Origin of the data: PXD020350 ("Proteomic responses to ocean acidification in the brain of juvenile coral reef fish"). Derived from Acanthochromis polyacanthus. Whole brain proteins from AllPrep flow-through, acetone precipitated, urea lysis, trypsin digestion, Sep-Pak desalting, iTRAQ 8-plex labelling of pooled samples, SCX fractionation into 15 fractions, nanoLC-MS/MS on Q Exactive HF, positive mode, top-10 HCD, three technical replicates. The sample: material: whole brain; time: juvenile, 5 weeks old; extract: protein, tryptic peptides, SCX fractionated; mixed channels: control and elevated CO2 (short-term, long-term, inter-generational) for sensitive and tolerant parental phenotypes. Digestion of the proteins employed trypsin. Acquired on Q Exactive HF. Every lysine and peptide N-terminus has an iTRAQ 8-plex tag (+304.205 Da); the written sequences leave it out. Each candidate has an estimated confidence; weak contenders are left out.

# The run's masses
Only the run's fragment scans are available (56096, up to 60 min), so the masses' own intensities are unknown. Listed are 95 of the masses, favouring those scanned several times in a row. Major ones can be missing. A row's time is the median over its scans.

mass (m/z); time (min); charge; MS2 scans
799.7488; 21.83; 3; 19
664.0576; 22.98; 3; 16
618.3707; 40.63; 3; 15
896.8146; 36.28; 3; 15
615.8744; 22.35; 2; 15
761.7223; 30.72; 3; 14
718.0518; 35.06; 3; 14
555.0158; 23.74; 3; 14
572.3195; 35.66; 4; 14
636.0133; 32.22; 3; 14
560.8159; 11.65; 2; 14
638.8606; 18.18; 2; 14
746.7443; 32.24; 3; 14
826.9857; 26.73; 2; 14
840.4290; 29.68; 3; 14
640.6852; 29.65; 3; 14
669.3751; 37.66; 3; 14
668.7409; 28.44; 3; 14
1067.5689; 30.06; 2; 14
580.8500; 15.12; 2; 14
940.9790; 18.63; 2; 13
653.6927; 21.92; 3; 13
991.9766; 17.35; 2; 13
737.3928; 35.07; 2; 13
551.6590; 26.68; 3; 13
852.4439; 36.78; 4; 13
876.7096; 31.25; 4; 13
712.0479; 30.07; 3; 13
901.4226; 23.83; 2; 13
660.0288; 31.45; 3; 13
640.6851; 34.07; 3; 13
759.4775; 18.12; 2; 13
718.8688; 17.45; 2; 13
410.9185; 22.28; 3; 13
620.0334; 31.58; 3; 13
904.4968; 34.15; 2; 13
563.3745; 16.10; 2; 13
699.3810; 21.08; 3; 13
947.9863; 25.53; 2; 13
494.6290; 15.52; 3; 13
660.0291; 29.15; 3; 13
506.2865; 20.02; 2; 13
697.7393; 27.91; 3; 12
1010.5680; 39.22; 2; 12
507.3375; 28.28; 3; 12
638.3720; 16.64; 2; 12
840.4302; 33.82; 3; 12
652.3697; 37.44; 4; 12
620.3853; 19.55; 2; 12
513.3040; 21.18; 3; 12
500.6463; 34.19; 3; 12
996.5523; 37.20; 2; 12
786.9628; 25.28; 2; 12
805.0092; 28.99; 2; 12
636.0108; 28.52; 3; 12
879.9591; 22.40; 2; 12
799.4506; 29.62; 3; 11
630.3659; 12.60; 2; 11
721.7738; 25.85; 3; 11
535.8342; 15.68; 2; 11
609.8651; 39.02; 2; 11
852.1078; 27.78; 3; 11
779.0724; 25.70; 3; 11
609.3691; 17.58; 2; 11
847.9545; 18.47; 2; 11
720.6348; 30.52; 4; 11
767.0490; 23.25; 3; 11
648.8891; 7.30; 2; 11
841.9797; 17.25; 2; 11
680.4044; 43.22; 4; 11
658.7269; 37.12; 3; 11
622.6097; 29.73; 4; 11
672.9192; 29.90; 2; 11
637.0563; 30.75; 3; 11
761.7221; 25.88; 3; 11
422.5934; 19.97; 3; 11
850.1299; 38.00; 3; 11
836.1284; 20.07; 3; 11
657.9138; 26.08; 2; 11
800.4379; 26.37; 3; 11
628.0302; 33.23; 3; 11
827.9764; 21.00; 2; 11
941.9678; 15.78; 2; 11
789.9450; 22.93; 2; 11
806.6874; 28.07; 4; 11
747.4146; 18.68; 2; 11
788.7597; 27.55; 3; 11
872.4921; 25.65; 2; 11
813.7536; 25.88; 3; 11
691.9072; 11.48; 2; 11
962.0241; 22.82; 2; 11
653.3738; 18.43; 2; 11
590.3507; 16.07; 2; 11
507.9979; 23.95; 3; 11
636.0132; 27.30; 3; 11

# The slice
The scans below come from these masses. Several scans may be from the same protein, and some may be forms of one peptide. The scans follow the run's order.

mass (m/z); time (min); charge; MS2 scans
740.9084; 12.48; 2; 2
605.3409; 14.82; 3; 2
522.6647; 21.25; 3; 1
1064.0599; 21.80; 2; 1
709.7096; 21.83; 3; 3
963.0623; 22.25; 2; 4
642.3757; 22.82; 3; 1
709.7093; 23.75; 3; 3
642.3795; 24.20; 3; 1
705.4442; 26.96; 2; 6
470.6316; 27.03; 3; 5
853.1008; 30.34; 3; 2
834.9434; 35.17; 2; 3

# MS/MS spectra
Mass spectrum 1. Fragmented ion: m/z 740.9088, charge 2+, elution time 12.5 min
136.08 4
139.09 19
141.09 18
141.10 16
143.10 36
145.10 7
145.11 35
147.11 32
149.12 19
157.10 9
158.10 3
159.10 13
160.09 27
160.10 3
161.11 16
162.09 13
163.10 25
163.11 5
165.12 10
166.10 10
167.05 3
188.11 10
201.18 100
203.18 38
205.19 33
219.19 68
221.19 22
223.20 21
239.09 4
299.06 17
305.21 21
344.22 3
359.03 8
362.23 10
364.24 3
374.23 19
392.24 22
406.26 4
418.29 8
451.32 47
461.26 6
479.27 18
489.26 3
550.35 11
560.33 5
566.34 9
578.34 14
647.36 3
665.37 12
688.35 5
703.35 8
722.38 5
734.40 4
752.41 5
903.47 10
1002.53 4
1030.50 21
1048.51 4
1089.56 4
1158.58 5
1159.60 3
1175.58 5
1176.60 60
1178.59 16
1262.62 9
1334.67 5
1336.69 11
Best hit: SSVSSYDK, 99%
Matched peaks:
mz,ion
136.08,imm. Y
305.21,intact tag
364.24,a1
392.24,b1
451.32,y1
461.26,b2-H2O
479.27,b2
550.35,a3
560.33,b3-H2O
566.34,y2
578.34,b3
647.36,b4-H2O
665.37,b4
734.40,b5-H2O
752.41,b5
903.47,y5
1002.53,y6
1030.50,b7
1089.56,y7

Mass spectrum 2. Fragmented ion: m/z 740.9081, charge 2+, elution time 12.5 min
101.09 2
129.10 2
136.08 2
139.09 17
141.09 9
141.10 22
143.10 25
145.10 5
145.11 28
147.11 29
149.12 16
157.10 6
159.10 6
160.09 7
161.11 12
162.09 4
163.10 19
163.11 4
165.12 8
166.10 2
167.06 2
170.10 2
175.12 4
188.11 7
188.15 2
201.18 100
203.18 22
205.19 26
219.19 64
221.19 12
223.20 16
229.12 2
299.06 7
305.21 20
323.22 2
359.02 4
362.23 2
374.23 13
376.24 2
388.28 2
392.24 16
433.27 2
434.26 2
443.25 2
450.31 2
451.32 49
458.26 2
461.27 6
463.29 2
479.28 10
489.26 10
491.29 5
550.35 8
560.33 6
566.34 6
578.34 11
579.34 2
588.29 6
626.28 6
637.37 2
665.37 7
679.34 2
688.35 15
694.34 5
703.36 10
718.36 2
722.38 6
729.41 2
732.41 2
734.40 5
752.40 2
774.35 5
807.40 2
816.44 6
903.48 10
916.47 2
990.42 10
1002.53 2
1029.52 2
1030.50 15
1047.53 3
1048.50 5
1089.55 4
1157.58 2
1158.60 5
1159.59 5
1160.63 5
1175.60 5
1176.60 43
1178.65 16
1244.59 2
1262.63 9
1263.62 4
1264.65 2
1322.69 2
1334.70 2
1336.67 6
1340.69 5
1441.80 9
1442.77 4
The same precursor as scan 1 and at about the same time. Shared peaks include scan 1's b3, b4, b5, b7, y1, y2, y5 and y6.
Best hit: SSVSSYDK, 99%
Matched peaks:
mz,ion
136.08,imm. Y
305.21,intact tag
392.24,b1
451.32,y1
461.27,b2-H2O
479.28,b2
550.35,a3
560.33,b3-H2O
566.34,y2
578.34,b3
665.37,b4
729.41,y3
734.40,b5-H2O
752.40,b5
816.44,y4
903.48,y5
1002.53,y6
1030.50,b7

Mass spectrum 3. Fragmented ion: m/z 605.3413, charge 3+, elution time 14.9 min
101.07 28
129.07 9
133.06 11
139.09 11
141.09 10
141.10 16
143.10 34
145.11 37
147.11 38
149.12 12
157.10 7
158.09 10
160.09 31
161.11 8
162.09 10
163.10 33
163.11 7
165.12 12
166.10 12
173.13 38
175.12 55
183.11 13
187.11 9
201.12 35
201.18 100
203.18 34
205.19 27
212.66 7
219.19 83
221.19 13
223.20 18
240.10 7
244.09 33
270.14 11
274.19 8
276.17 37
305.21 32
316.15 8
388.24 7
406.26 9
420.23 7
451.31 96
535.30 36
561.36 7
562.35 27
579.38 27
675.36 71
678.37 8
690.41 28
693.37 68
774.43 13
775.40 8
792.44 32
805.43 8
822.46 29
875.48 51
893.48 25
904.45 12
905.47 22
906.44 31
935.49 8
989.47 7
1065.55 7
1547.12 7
Best hit: TEASVTVDQQK, 99%
Matched peaks:
mz,ion
101.07,imm. Q
305.21,intact tag
316.15,internal TVD
406.26,b1
451.31,y1
535.30,b2
561.36,y2-H2O
562.35,y2-NH3
579.38,y2
675.36,b4-H2O
690.41,y3-NH3
693.37,b4
774.43,b5-H2O
792.44,b5
805.43,y4-NH3
822.46,y4
875.48,b6-H2O
893.48,b6

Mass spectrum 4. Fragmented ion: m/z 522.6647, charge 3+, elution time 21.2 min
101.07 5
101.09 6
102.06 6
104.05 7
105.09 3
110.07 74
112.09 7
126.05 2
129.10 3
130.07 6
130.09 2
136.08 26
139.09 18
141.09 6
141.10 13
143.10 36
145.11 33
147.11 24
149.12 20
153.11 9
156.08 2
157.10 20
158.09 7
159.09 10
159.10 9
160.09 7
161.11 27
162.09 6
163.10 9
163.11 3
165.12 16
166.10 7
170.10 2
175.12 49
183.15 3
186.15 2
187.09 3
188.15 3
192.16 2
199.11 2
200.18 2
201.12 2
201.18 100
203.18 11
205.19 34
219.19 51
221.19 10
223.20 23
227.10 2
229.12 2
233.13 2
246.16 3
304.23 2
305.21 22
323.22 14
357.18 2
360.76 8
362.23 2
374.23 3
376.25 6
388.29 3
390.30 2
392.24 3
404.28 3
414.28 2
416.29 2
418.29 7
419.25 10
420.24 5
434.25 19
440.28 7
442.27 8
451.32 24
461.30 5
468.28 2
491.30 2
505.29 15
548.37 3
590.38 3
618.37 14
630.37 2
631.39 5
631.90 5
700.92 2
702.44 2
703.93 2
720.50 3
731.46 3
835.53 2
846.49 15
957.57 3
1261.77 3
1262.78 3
Best hit: EALLDIKR, 85% or EAILDIKR, 5%
Matched peaks for the leading candidate:
mz,ion
102.06,imm. E
112.09,imm. R-NH3
158.09,y1-NH3
175.12,y1
305.21,intact tag
360.76,y3++
434.25,b1
505.29,b2
590.38,a3
618.37,b3
720.50,y3
731.46,b4
835.53,y4
846.49,b5

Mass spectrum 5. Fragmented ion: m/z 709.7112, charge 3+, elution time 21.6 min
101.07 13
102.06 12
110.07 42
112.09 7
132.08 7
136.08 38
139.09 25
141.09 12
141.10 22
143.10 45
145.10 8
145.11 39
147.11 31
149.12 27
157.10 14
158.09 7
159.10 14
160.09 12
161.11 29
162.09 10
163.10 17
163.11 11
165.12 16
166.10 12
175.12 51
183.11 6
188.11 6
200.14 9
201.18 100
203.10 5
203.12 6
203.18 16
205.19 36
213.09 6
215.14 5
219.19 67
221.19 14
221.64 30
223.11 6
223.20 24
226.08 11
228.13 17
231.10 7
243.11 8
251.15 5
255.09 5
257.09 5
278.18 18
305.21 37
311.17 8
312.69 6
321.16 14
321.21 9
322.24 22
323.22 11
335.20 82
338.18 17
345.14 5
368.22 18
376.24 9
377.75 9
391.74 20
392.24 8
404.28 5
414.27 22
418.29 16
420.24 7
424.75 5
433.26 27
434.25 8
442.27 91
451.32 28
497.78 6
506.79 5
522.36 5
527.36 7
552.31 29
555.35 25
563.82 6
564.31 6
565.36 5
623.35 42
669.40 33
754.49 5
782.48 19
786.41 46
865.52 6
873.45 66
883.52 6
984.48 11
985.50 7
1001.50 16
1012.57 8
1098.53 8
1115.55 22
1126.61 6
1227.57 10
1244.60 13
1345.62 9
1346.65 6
Best hit: HLNLTENQSYATIYR, 99%
Matched peaks:
mz,ion
101.07,imm. Q
102.06,imm. E
110.07,imm. H
112.09,imm. R-NH3
136.08,imm. Y
158.09,y1-NH3
175.12,y1
200.14,internal LN-CO
203.10,internal TE-CO
213.09,internal TE-H2O
215.14,internal LT
221.64,b1++
228.13,internal LN
231.10,internal TE
243.11,internal NQ
278.18,b2++
305.21,intact tag
321.16,y2-NH3
335.20,b3++
338.18,y2
345.14,internal TEN
391.74,b4++
414.27,a1
433.26,b5-H2O++
442.27,b1
497.78,b6-H2O++
506.79,b6++
527.36,a2
552.31,y4
555.35,b2
563.82,b7++
623.35,y5
669.40,b3
754.49,a4
782.48,b4
786.41,y6
865.52,b5-H2O
873.45,y7
883.52,b5
984.48,y8-NH3
1001.50,y8
1012.57,b6
1098.53,y9-NH3
1115.55,y9
1126.61,b7
1227.57,y10-NH3
1244.60,y10
1345.62,y11

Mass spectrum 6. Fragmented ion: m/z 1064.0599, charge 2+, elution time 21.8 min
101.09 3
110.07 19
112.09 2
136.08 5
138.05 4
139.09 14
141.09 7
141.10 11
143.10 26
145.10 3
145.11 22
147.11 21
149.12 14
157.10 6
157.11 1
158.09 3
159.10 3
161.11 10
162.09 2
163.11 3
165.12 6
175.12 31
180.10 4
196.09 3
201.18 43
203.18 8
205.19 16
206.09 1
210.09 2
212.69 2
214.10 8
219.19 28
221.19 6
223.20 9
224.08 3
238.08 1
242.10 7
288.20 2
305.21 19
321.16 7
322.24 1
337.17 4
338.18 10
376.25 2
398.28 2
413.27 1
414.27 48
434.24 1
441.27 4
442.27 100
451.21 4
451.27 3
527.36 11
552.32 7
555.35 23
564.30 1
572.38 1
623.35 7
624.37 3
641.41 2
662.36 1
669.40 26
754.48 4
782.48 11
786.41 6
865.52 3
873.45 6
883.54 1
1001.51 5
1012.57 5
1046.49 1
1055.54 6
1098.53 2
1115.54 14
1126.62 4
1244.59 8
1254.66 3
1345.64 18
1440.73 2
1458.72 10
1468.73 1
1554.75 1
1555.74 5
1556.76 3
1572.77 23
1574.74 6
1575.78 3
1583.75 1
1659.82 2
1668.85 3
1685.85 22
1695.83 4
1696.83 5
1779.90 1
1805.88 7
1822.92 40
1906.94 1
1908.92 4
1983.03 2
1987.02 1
Same neutral mass as scan 5, in a different charge state and at about the same time. The peaks in common include scan 5's y4, y5, y6, y7, y8, y9, y10 and y11.
Best hit: HLNLTENQSYATIYR, 99%
Matched peaks:
mz,ion
110.07,imm. H
112.09,imm. R-NH3
136.08,imm. Y
157.11,y1-H2O
158.09,y1-NH3
175.12,y1
321.16,y2-NH3
338.18,y2
414.27,a1
434.24,y3-NH3
442.27,b1
451.27,y3
527.36,a2
552.32,y4
555.35,b2
623.35,y5
641.41,a3
662.36,b9-H2O++
669.40,b3
754.48,a4
782.48,b4
786.41,y6
865.52,b5-H2O
873.45,y7
883.54,b5
1001.51,y8
1012.57,b6
1055.54,parent-NH3++
1098.53,y9-NH3
1115.54,y9
1126.62,b7
1244.59,y10
1254.66,b8
1345.64,y11
1440.73,y12-H2O
1458.72,y12
1554.75,y13-H2O
1555.74,y13-NH3
1572.77,y13
1575.78,b11
1659.82,b12-NH3
1685.85,y14

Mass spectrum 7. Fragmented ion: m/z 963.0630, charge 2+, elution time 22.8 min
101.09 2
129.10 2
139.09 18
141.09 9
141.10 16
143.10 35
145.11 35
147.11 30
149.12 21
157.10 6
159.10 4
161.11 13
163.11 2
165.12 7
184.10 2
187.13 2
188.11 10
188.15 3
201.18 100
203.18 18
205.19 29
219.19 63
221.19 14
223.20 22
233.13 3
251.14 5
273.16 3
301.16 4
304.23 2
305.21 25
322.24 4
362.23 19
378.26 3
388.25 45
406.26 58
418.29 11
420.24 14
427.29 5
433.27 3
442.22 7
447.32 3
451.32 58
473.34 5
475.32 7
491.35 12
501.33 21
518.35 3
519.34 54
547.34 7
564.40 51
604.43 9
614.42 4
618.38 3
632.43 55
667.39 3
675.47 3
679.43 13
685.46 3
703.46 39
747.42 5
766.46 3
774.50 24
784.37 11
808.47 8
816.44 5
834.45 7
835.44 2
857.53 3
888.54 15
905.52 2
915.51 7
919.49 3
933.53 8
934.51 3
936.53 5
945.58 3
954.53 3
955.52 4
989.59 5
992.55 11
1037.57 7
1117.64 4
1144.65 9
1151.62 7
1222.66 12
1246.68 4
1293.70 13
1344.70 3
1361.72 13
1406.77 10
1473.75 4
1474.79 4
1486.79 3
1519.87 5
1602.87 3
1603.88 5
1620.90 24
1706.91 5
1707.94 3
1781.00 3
Best hit: TILAANTQEDLK, 99%
Matched peaks:
mz,ion
305.21,intact tag
378.26,a1
406.26,b1
451.32,y1
491.35,a2
501.33,b2-H2O
519.34,b2
564.40,y2
604.43,a3
614.42,b3-H2O
632.43,b3
675.47,a4
679.43,y3
685.46,b4-H2O
703.46,b4
774.50,b5
808.47,y4
888.54,b6
919.49,y5-NH3
936.53,y5
954.53,parent-NH3++
989.59,b7
1037.57,y6
1117.64,b8
1151.62,y7
1222.66,y8
1246.68,b9
1293.70,y9
1344.70,b10-NH3
1361.72,b10
1406.77,y10
1474.79,b11
1519.87,y11

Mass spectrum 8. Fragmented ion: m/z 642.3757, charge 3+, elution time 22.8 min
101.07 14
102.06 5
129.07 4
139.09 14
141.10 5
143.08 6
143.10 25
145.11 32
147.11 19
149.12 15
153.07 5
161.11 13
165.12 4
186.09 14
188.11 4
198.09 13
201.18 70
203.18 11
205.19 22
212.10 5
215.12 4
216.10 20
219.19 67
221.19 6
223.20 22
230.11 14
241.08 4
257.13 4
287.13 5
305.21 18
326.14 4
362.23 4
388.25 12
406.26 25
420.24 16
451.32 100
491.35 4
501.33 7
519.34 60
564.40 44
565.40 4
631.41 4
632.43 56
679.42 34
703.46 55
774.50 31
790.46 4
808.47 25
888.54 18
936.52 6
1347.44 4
Same neutral mass as scan 7, at another charge and at about the same time. Shared peaks include that scan's b4, b5, b6, y1, y2, y3, y4 and y5.
Best hit: TILAANTQEDLK, 99%
Matched peaks:
mz,ion
101.07,imm. Q
102.06,imm. E
143.08,internal AA
186.09,internal AN
198.09,internal NT-H2O
212.10,internal TQ-H2O
216.10,internal NT
230.11,internal TQ
257.13,internal AAN
287.13,internal ANT
305.21,intact tag
406.26,b1
451.32,y1
491.35,a2
501.33,b2-H2O
519.34,b2
564.40,y2
632.43,b3
679.42,y3
703.46,b4
774.50,b5
808.47,y4
888.54,b6
936.52,y5

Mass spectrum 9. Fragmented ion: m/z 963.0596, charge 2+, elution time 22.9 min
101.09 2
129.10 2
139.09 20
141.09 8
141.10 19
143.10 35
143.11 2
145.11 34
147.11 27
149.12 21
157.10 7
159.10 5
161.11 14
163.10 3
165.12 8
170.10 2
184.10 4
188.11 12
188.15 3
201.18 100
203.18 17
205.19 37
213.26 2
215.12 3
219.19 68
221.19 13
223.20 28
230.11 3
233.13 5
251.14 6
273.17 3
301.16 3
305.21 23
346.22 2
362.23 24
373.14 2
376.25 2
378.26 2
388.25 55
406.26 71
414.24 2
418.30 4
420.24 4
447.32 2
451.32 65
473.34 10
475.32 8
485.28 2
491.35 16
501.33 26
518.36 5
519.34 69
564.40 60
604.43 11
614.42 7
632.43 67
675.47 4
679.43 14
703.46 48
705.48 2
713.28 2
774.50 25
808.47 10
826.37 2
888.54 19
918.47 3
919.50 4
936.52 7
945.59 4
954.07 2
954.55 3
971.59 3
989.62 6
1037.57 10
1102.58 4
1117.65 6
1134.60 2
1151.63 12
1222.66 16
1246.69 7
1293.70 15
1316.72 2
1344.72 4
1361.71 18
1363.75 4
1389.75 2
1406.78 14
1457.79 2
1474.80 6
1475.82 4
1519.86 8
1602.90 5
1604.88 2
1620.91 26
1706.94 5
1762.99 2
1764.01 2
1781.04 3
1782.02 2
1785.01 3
The same neutral mass as scan 8, in a different charge state and at about the same time. Shared peaks include scan 8's b4, b5, b6, y1, y2, y3, y4 and y5.
Best hit: TILAANTQEDLK, 99%
Matched peaks:
mz,ion
230.11,internal TQ
305.21,intact tag
373.14,internal QED
378.26,a1
406.26,b1
451.32,y1
491.35,a2
501.33,b2-H2O
519.34,b2
564.40,y2
604.43,a3
614.42,b3-H2O
632.43,b3
679.43,y3
703.46,b4
774.50,b5
808.47,y4
888.54,b6
919.50,y5-NH3
936.52,y5
954.07,parent-H2O++
954.55,parent-NH3++
971.59,b7-H2O
1037.57,y6
1117.65,b8
1134.60,y7-NH3
1151.63,y7
1222.66,y8
1246.69,b9
1293.70,y9
1361.71,b10
1389.75,y10-NH3
1406.78,y10
1457.79,b11-NH3
1474.80,b11
1519.86,y11

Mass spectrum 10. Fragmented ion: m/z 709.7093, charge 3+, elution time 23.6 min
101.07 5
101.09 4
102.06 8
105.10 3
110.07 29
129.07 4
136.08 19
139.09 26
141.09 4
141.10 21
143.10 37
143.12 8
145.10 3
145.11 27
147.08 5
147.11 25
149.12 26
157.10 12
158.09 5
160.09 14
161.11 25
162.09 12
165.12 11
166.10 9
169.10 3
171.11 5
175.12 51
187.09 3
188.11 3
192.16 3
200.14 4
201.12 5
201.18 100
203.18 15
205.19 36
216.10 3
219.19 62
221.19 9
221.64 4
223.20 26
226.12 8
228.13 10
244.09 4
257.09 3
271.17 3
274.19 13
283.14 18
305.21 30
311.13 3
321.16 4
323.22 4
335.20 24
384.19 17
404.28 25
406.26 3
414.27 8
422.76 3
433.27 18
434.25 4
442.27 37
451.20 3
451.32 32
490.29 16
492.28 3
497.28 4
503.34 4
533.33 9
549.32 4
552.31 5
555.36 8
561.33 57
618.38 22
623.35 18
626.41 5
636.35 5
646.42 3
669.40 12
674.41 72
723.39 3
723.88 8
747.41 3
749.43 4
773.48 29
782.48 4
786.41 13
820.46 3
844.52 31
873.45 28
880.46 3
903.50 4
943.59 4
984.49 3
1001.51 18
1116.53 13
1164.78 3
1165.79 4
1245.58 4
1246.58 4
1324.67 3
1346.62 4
The same neutral mass as scan 6, in a different charge state, but 2 min later. Recurring here: scan 6's b3, b4, y1, y4, y5, y6, y7 and y8.
Best hit: HLNLTENQSYATIYR, 99%
Matched peaks:
mz,ion
101.07,imm. Q
102.06,imm. E
110.07,imm. H
136.08,imm. Y
158.09,y1-NH3
175.12,y1
221.64,b1++
305.21,intact tag
321.16,y2-NH3
335.20,b3++
414.27,a1
433.27,b5-H2O++
442.27,b1
552.31,y4
555.36,b2
623.35,y5
669.40,b3
782.48,b4
786.41,y6
873.45,y7
984.49,y8-NH3
1001.51,y8
1324.67,b9-NH3
Likely interfering peptide: VVDEREQM[Oxidation]AISGGFIR/3 at m/z 709.71, with b2 503.34, b3 618.38, y6 636.35, b4 747.41, y7 749.43, y8 820.46

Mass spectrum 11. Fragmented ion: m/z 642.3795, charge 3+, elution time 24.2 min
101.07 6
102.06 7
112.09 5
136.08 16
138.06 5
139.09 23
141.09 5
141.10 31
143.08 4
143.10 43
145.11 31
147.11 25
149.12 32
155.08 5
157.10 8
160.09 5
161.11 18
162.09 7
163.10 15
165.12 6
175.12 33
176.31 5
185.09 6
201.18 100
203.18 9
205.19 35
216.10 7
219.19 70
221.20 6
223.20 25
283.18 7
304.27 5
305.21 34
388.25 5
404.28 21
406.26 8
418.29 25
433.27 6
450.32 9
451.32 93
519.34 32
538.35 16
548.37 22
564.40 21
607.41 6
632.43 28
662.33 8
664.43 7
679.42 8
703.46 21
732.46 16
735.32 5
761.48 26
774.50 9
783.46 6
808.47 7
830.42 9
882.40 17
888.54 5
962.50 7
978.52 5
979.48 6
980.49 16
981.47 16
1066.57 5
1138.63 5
The same neutral mass as scan 7, at another charge. The peaks in common include that scan's b3, b4, b5, b6, y1, y2, y3 and y4.
Best hit: TILAANTQEDLK, 99%
Matched peaks:
mz,ion
101.07,imm. Q
102.06,imm. E
305.21,intact tag
406.26,b1
451.32,y1
519.34,b2
564.40,y2
632.43,b3
679.42,y3
703.46,b4
774.50,b5
808.47,y4
888.54,b6

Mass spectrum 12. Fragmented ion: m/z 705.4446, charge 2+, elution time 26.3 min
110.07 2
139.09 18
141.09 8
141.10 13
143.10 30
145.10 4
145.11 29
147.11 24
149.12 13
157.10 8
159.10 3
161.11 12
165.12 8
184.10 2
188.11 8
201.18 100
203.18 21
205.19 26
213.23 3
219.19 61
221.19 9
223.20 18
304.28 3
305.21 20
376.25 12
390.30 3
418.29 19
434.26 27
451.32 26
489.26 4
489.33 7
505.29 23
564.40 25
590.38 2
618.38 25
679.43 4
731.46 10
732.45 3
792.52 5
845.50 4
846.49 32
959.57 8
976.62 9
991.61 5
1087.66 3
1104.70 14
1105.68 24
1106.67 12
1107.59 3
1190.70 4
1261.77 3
Relative to scan 4, this peptide measures about 156.10 Da lighter. The peaks in common include scan 4's b1, b2, b3, b4 and b5. Moved by the same mass: that scan's y3 to 564.40 (y2 here), y4 to 679.43 (y3 here).
Best hit: EALLDIK, 90% or EAILDIK, 5%
Matched peaks for the leading candidate:
mz,ion
305.21,intact tag
434.26,b1
451.32,y1
505.29,b2
564.40,y2
590.38,a3
618.38,b3
679.43,y3
731.46,b4
792.52,y4
846.49,b5
959.57,b6
976.62,y6

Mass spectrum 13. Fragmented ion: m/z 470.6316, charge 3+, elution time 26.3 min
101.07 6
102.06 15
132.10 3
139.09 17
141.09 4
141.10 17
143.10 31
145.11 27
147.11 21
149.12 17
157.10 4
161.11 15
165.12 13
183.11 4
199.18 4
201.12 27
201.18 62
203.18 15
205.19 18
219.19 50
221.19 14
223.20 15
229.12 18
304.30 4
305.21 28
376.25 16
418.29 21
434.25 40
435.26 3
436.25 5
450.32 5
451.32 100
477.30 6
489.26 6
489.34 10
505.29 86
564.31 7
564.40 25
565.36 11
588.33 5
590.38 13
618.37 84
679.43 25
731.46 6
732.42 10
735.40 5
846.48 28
The same neutral mass as scan 12, at another charge and at about the same time. The peaks in common include scan 12's b1, b2, b3, b4, b5, y1, y2 and y3.
Best hit: EALLDIK, 90% or EAILDIK, 5%
Matched peaks for the leading candidate:
mz,ion
102.06,imm. E
201.12,internal LD-CO
229.12,internal LD
305.21,intact tag
434.25,b1
451.32,y1
477.30,a2
505.29,b2
564.40,y2
590.38,a3
618.37,b3
679.43,y3
731.46,b4
846.48,b5

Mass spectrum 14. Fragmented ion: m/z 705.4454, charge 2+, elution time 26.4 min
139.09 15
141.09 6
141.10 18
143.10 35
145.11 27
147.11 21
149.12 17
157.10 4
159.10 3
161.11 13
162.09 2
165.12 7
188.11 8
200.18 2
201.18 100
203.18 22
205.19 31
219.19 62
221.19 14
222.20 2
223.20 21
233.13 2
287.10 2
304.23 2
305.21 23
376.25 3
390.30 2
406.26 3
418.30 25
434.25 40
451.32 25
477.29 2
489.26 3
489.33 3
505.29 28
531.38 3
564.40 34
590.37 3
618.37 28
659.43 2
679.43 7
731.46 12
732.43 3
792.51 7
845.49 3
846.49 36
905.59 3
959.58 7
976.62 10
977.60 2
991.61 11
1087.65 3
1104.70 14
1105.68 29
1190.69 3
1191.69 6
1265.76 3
Same precursor as scan 12 and at about the same time. The peaks in common include that scan's b4, b5, b6, y1, y2, y3, y4 and y6.
Best hit: EALLDIK, 90% or EAILDIK, 5%
Matched peaks for the leading candidate:
mz,ion
406.26,a1
434.25,b1
451.32,y1
477.29,a2
505.29,b2
564.40,y2
590.37,a3
618.37,b3
679.43,y3
731.46,b4
792.51,y4
846.49,b5
905.59,y5
959.58,b6
976.62,y6

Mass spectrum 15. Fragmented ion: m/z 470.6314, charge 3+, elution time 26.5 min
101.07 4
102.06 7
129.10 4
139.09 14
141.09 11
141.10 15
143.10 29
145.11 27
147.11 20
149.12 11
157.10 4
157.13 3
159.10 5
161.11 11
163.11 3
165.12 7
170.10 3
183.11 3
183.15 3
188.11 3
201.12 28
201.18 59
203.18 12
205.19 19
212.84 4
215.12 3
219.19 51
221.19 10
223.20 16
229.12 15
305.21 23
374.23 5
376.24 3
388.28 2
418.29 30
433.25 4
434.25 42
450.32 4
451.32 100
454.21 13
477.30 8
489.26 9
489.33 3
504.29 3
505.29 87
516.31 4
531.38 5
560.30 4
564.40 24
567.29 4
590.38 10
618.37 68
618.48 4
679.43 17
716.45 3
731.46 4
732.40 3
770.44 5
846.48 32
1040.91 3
The same precursor as scan 13 and at about the same time. Shared peaks include scan 13's b1, b2, b3, b4, b5, y1, y2 and y3.
Best hit: EALLDIK, 90% or EAILDIK, 5%
Matched peaks for the leading candidate:
mz,ion
102.06,imm. E
305.21,intact tag
434.25,b1
451.32,y1
477.30,a2
505.29,b2
564.40,y2
590.38,a3
618.37,b3
679.43,y3
731.46,b4
846.48,b5

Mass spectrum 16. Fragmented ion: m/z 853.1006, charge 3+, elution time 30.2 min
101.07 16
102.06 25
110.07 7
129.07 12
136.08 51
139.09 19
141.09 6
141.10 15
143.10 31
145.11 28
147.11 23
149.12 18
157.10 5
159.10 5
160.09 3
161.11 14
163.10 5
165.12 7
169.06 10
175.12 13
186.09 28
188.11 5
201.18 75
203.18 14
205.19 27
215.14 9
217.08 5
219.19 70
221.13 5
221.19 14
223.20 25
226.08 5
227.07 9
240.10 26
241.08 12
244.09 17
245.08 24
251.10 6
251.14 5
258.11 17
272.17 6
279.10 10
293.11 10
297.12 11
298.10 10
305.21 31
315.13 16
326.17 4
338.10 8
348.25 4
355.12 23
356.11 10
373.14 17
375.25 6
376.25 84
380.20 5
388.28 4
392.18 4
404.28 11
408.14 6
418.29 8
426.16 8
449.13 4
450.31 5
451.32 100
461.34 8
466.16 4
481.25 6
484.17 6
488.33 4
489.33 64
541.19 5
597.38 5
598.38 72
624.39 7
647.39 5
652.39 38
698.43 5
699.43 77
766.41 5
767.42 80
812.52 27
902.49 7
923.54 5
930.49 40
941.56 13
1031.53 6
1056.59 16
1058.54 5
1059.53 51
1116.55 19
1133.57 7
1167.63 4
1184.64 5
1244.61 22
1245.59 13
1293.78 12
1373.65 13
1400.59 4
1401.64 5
Best hit: ALYDYEGQEQDELTFK, 99%
Matched peaks:
mz,ion
101.07,imm. Q
102.06,imm. E
136.08,imm. Y
186.09,internal GQ
215.14,internal LT
217.08,internal DE-CO
227.07,internal DE-H2O
240.10,internal QE-H2O
244.09,internal QD
245.08,internal DE
251.10,internal YD-CO
258.11,internal QE
279.10,internal YD
293.11,internal YE
297.12,internal EGQ-H2O
305.21,intact tag
315.13,internal EGQ
348.25,a1
355.12,internal EQD-H2O
373.14,internal EQD
376.25,b1
392.18,internal LYD
451.32,y1
461.34,a2
489.33,b2
598.38,y2
624.39,a3
652.39,b3
699.43,y3
767.42,b4
812.52,y4
902.49,a5
923.54,y5-H2O
930.49,b5
941.56,y5
1031.53,a6
1056.59,y6
1059.53,b6
1116.55,b7
1167.63,y7-NH3
1184.64,y7
1244.61,b8
1373.65,b9

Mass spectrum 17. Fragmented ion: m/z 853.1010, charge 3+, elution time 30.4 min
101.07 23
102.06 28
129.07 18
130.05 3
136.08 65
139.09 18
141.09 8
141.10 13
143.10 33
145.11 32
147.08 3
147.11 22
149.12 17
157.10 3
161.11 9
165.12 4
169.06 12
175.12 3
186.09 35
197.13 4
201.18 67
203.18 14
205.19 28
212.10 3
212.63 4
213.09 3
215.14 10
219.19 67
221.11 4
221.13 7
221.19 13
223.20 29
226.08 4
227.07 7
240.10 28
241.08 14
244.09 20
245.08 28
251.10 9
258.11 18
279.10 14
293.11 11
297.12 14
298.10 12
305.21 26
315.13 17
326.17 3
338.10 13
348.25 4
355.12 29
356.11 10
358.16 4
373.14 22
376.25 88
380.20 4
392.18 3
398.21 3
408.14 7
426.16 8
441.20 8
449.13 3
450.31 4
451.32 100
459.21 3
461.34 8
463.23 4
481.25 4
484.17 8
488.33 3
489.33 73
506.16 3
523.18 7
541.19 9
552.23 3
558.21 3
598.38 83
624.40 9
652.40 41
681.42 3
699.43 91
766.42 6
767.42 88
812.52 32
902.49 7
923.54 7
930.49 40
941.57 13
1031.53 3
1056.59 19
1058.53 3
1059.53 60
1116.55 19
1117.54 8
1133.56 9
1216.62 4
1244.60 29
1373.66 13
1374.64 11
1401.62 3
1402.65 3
Same precursor as scan 16 and at about the same time. The peaks in common include scan 16's b8, b9, y1, y2, y3, y4, y5 and y6.
Best hit: ALYDYEGQEQDELTFK, 99%
Matched peaks:
mz,ion
101.07,imm. Q
102.06,imm. E
136.08,imm. Y
186.09,internal GQ
197.13,internal LT-H2O
215.14,internal LT
227.07,internal DE-H2O
240.10,internal QE-H2O
244.09,internal QD
245.08,internal DE
251.10,internal YD-CO
258.11,internal QE
279.10,internal YD
293.11,internal YE
297.12,internal EGQ-H2O
305.21,intact tag
315.13,internal EGQ
348.25,a1
355.12,internal EQD-H2O
358.16,internal DEL
373.14,internal EQD
376.25,b1
392.18,internal LYD
408.14,internal DYE
451.32,y1
461.34,a2
489.33,b2
598.38,y2
624.40,a3
652.40,b3
681.42,y3-H2O
699.43,y3
767.42,b4
812.52,y4
902.49,a5
923.54,y5-H2O
930.49,b5
941.57,y5
1031.53,a6
1056.59,y6
1059.53,b6
1116.55,b7
1216.62,a8
1244.60,b8
1373.66,b9

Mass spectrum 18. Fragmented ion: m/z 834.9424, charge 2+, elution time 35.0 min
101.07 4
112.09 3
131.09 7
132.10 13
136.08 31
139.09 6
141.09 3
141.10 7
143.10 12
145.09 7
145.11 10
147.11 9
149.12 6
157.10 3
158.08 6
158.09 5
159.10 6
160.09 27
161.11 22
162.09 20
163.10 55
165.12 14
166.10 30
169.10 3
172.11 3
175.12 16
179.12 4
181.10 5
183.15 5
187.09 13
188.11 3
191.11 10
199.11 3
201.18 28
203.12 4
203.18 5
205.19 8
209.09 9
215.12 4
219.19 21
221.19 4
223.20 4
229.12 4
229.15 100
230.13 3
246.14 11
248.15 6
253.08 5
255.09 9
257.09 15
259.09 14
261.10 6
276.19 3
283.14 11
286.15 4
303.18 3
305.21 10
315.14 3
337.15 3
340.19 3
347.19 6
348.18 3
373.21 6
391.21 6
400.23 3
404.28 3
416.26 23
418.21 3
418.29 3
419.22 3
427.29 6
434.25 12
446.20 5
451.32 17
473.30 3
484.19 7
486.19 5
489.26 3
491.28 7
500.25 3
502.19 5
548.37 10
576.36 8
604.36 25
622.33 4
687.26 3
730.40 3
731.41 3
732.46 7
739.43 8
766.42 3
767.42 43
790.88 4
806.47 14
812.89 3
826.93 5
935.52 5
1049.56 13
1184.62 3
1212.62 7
Best hit: EGLYPANYVEPI, 99%
Matched peaks:
mz,ion
132.10,y1
136.08,imm. Y
229.15,y2
283.14,internal PAN
305.21,intact tag
340.19,y3-H2O
434.25,b1
446.20,internal YPAN
491.28,b2
576.36,a3
604.36,b3
739.43,a4
767.42,b4
935.52,b6
1049.56,b7
1184.62,a8
1212.62,b8

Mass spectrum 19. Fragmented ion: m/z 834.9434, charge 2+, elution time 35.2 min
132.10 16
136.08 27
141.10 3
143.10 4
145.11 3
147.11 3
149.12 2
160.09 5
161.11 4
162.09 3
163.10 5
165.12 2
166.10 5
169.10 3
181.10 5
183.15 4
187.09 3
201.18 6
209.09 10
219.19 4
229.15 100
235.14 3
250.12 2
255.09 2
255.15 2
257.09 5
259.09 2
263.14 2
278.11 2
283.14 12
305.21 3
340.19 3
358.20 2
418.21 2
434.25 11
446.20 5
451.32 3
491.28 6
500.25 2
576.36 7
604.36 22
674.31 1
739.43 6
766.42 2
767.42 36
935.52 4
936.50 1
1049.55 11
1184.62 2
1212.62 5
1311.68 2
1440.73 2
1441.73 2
Same precursor as scan 18 and at about the same time. The peaks in common include that scan's b2, b3, b4, b6, b7, b8, y1 and y2.
Best hit: EGLYPANYVEPI, 99%
Matched peaks:
mz,ion
132.10,y1
136.08,imm. Y
141.10,internal PA-CO
169.10,internal PA
229.15,y2
235.14,internal YV-CO
250.12,internal NY-CO
263.14,internal YV
278.11,internal NY
283.14,internal PAN
305.21,intact tag
340.19,y3-H2O
358.20,y3
434.25,b1
446.20,internal YPAN
491.28,b2
576.36,a3
604.36,b3
674.31,internal PANYVE
739.43,a4
767.42,b4
935.52,b6
1049.55,b7
1184.62,a8
1212.62,b8
1311.68,b9
1440.73,b10
1441.73,b10 isotope

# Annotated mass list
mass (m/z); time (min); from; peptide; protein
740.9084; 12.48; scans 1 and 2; SSVSSYDK; Protein kinase C and casein kinase substrate in neurons 1a (A0A3Q1F9L7)
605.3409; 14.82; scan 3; TEASVTVDQQK; Protein kinase C and casein kinase substrate in neurons 1a (A0A3Q1F9L7)
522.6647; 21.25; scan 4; EALLDIKR; Protein kinase C and casein kinase substrate in neurons 1a (A0A3Q1F9L7)
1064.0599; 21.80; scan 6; HLNLTENQSYATIYR; Protein kinase C and casein kinase substrate in neurons 1a (A0A3Q1F9L7)
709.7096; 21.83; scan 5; HLNLTENQSYATIYR; Protein kinase C and casein kinase substrate in neurons 1a (A0A3Q1F9L7)
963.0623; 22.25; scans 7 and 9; TILAANTQEDLK; Protein kinase C and casein kinase substrate in neurons 1a (A0A3Q1F9L7)
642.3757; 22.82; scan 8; TILAANTQEDLK; Protein kinase C and casein kinase substrate in neurons 1a (A0A3Q1F9L7)
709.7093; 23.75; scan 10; HLNLTENQSYATIYR; Protein kinase C and casein kinase substrate in neurons 1a (A0A3Q1F9L7)
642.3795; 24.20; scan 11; TILAANTQEDLK; Protein kinase C and casein kinase substrate in neurons 1a (A0A3Q1F9L7)
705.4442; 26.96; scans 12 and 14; EALLDIK; Protein kinase C and casein kinase substrate in neurons 1a (A0A3Q1F9L7)
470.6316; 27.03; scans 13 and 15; EALLDIK; Protein kinase C and casein kinase substrate in neurons 1a (A0A3Q1F9L7)
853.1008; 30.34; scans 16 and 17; ALYDYEGQEQDELTFK; Protein kinase C and casein kinase substrate in neurons 1a (A0A3Q1F9L7)
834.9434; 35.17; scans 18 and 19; EGLYPANYVEPI; Protein kinase C and casein kinase substrate in neurons 1a (A0A3Q1F9L7)

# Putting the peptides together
- Scans 1, 2, 3, 4, 5, 6, 7, 8, 9, 10, 11, 12, 13, 14, 15, 16, 17, 18 and 19: 8 peptides of Protein kinase C and casein kinase substrate in neurons 1a (A0A3Q1F9L7). These scans cover residues 178-188, 246-268, 273-284, 337-344, 387-402 and 428-439 of its 439 residues.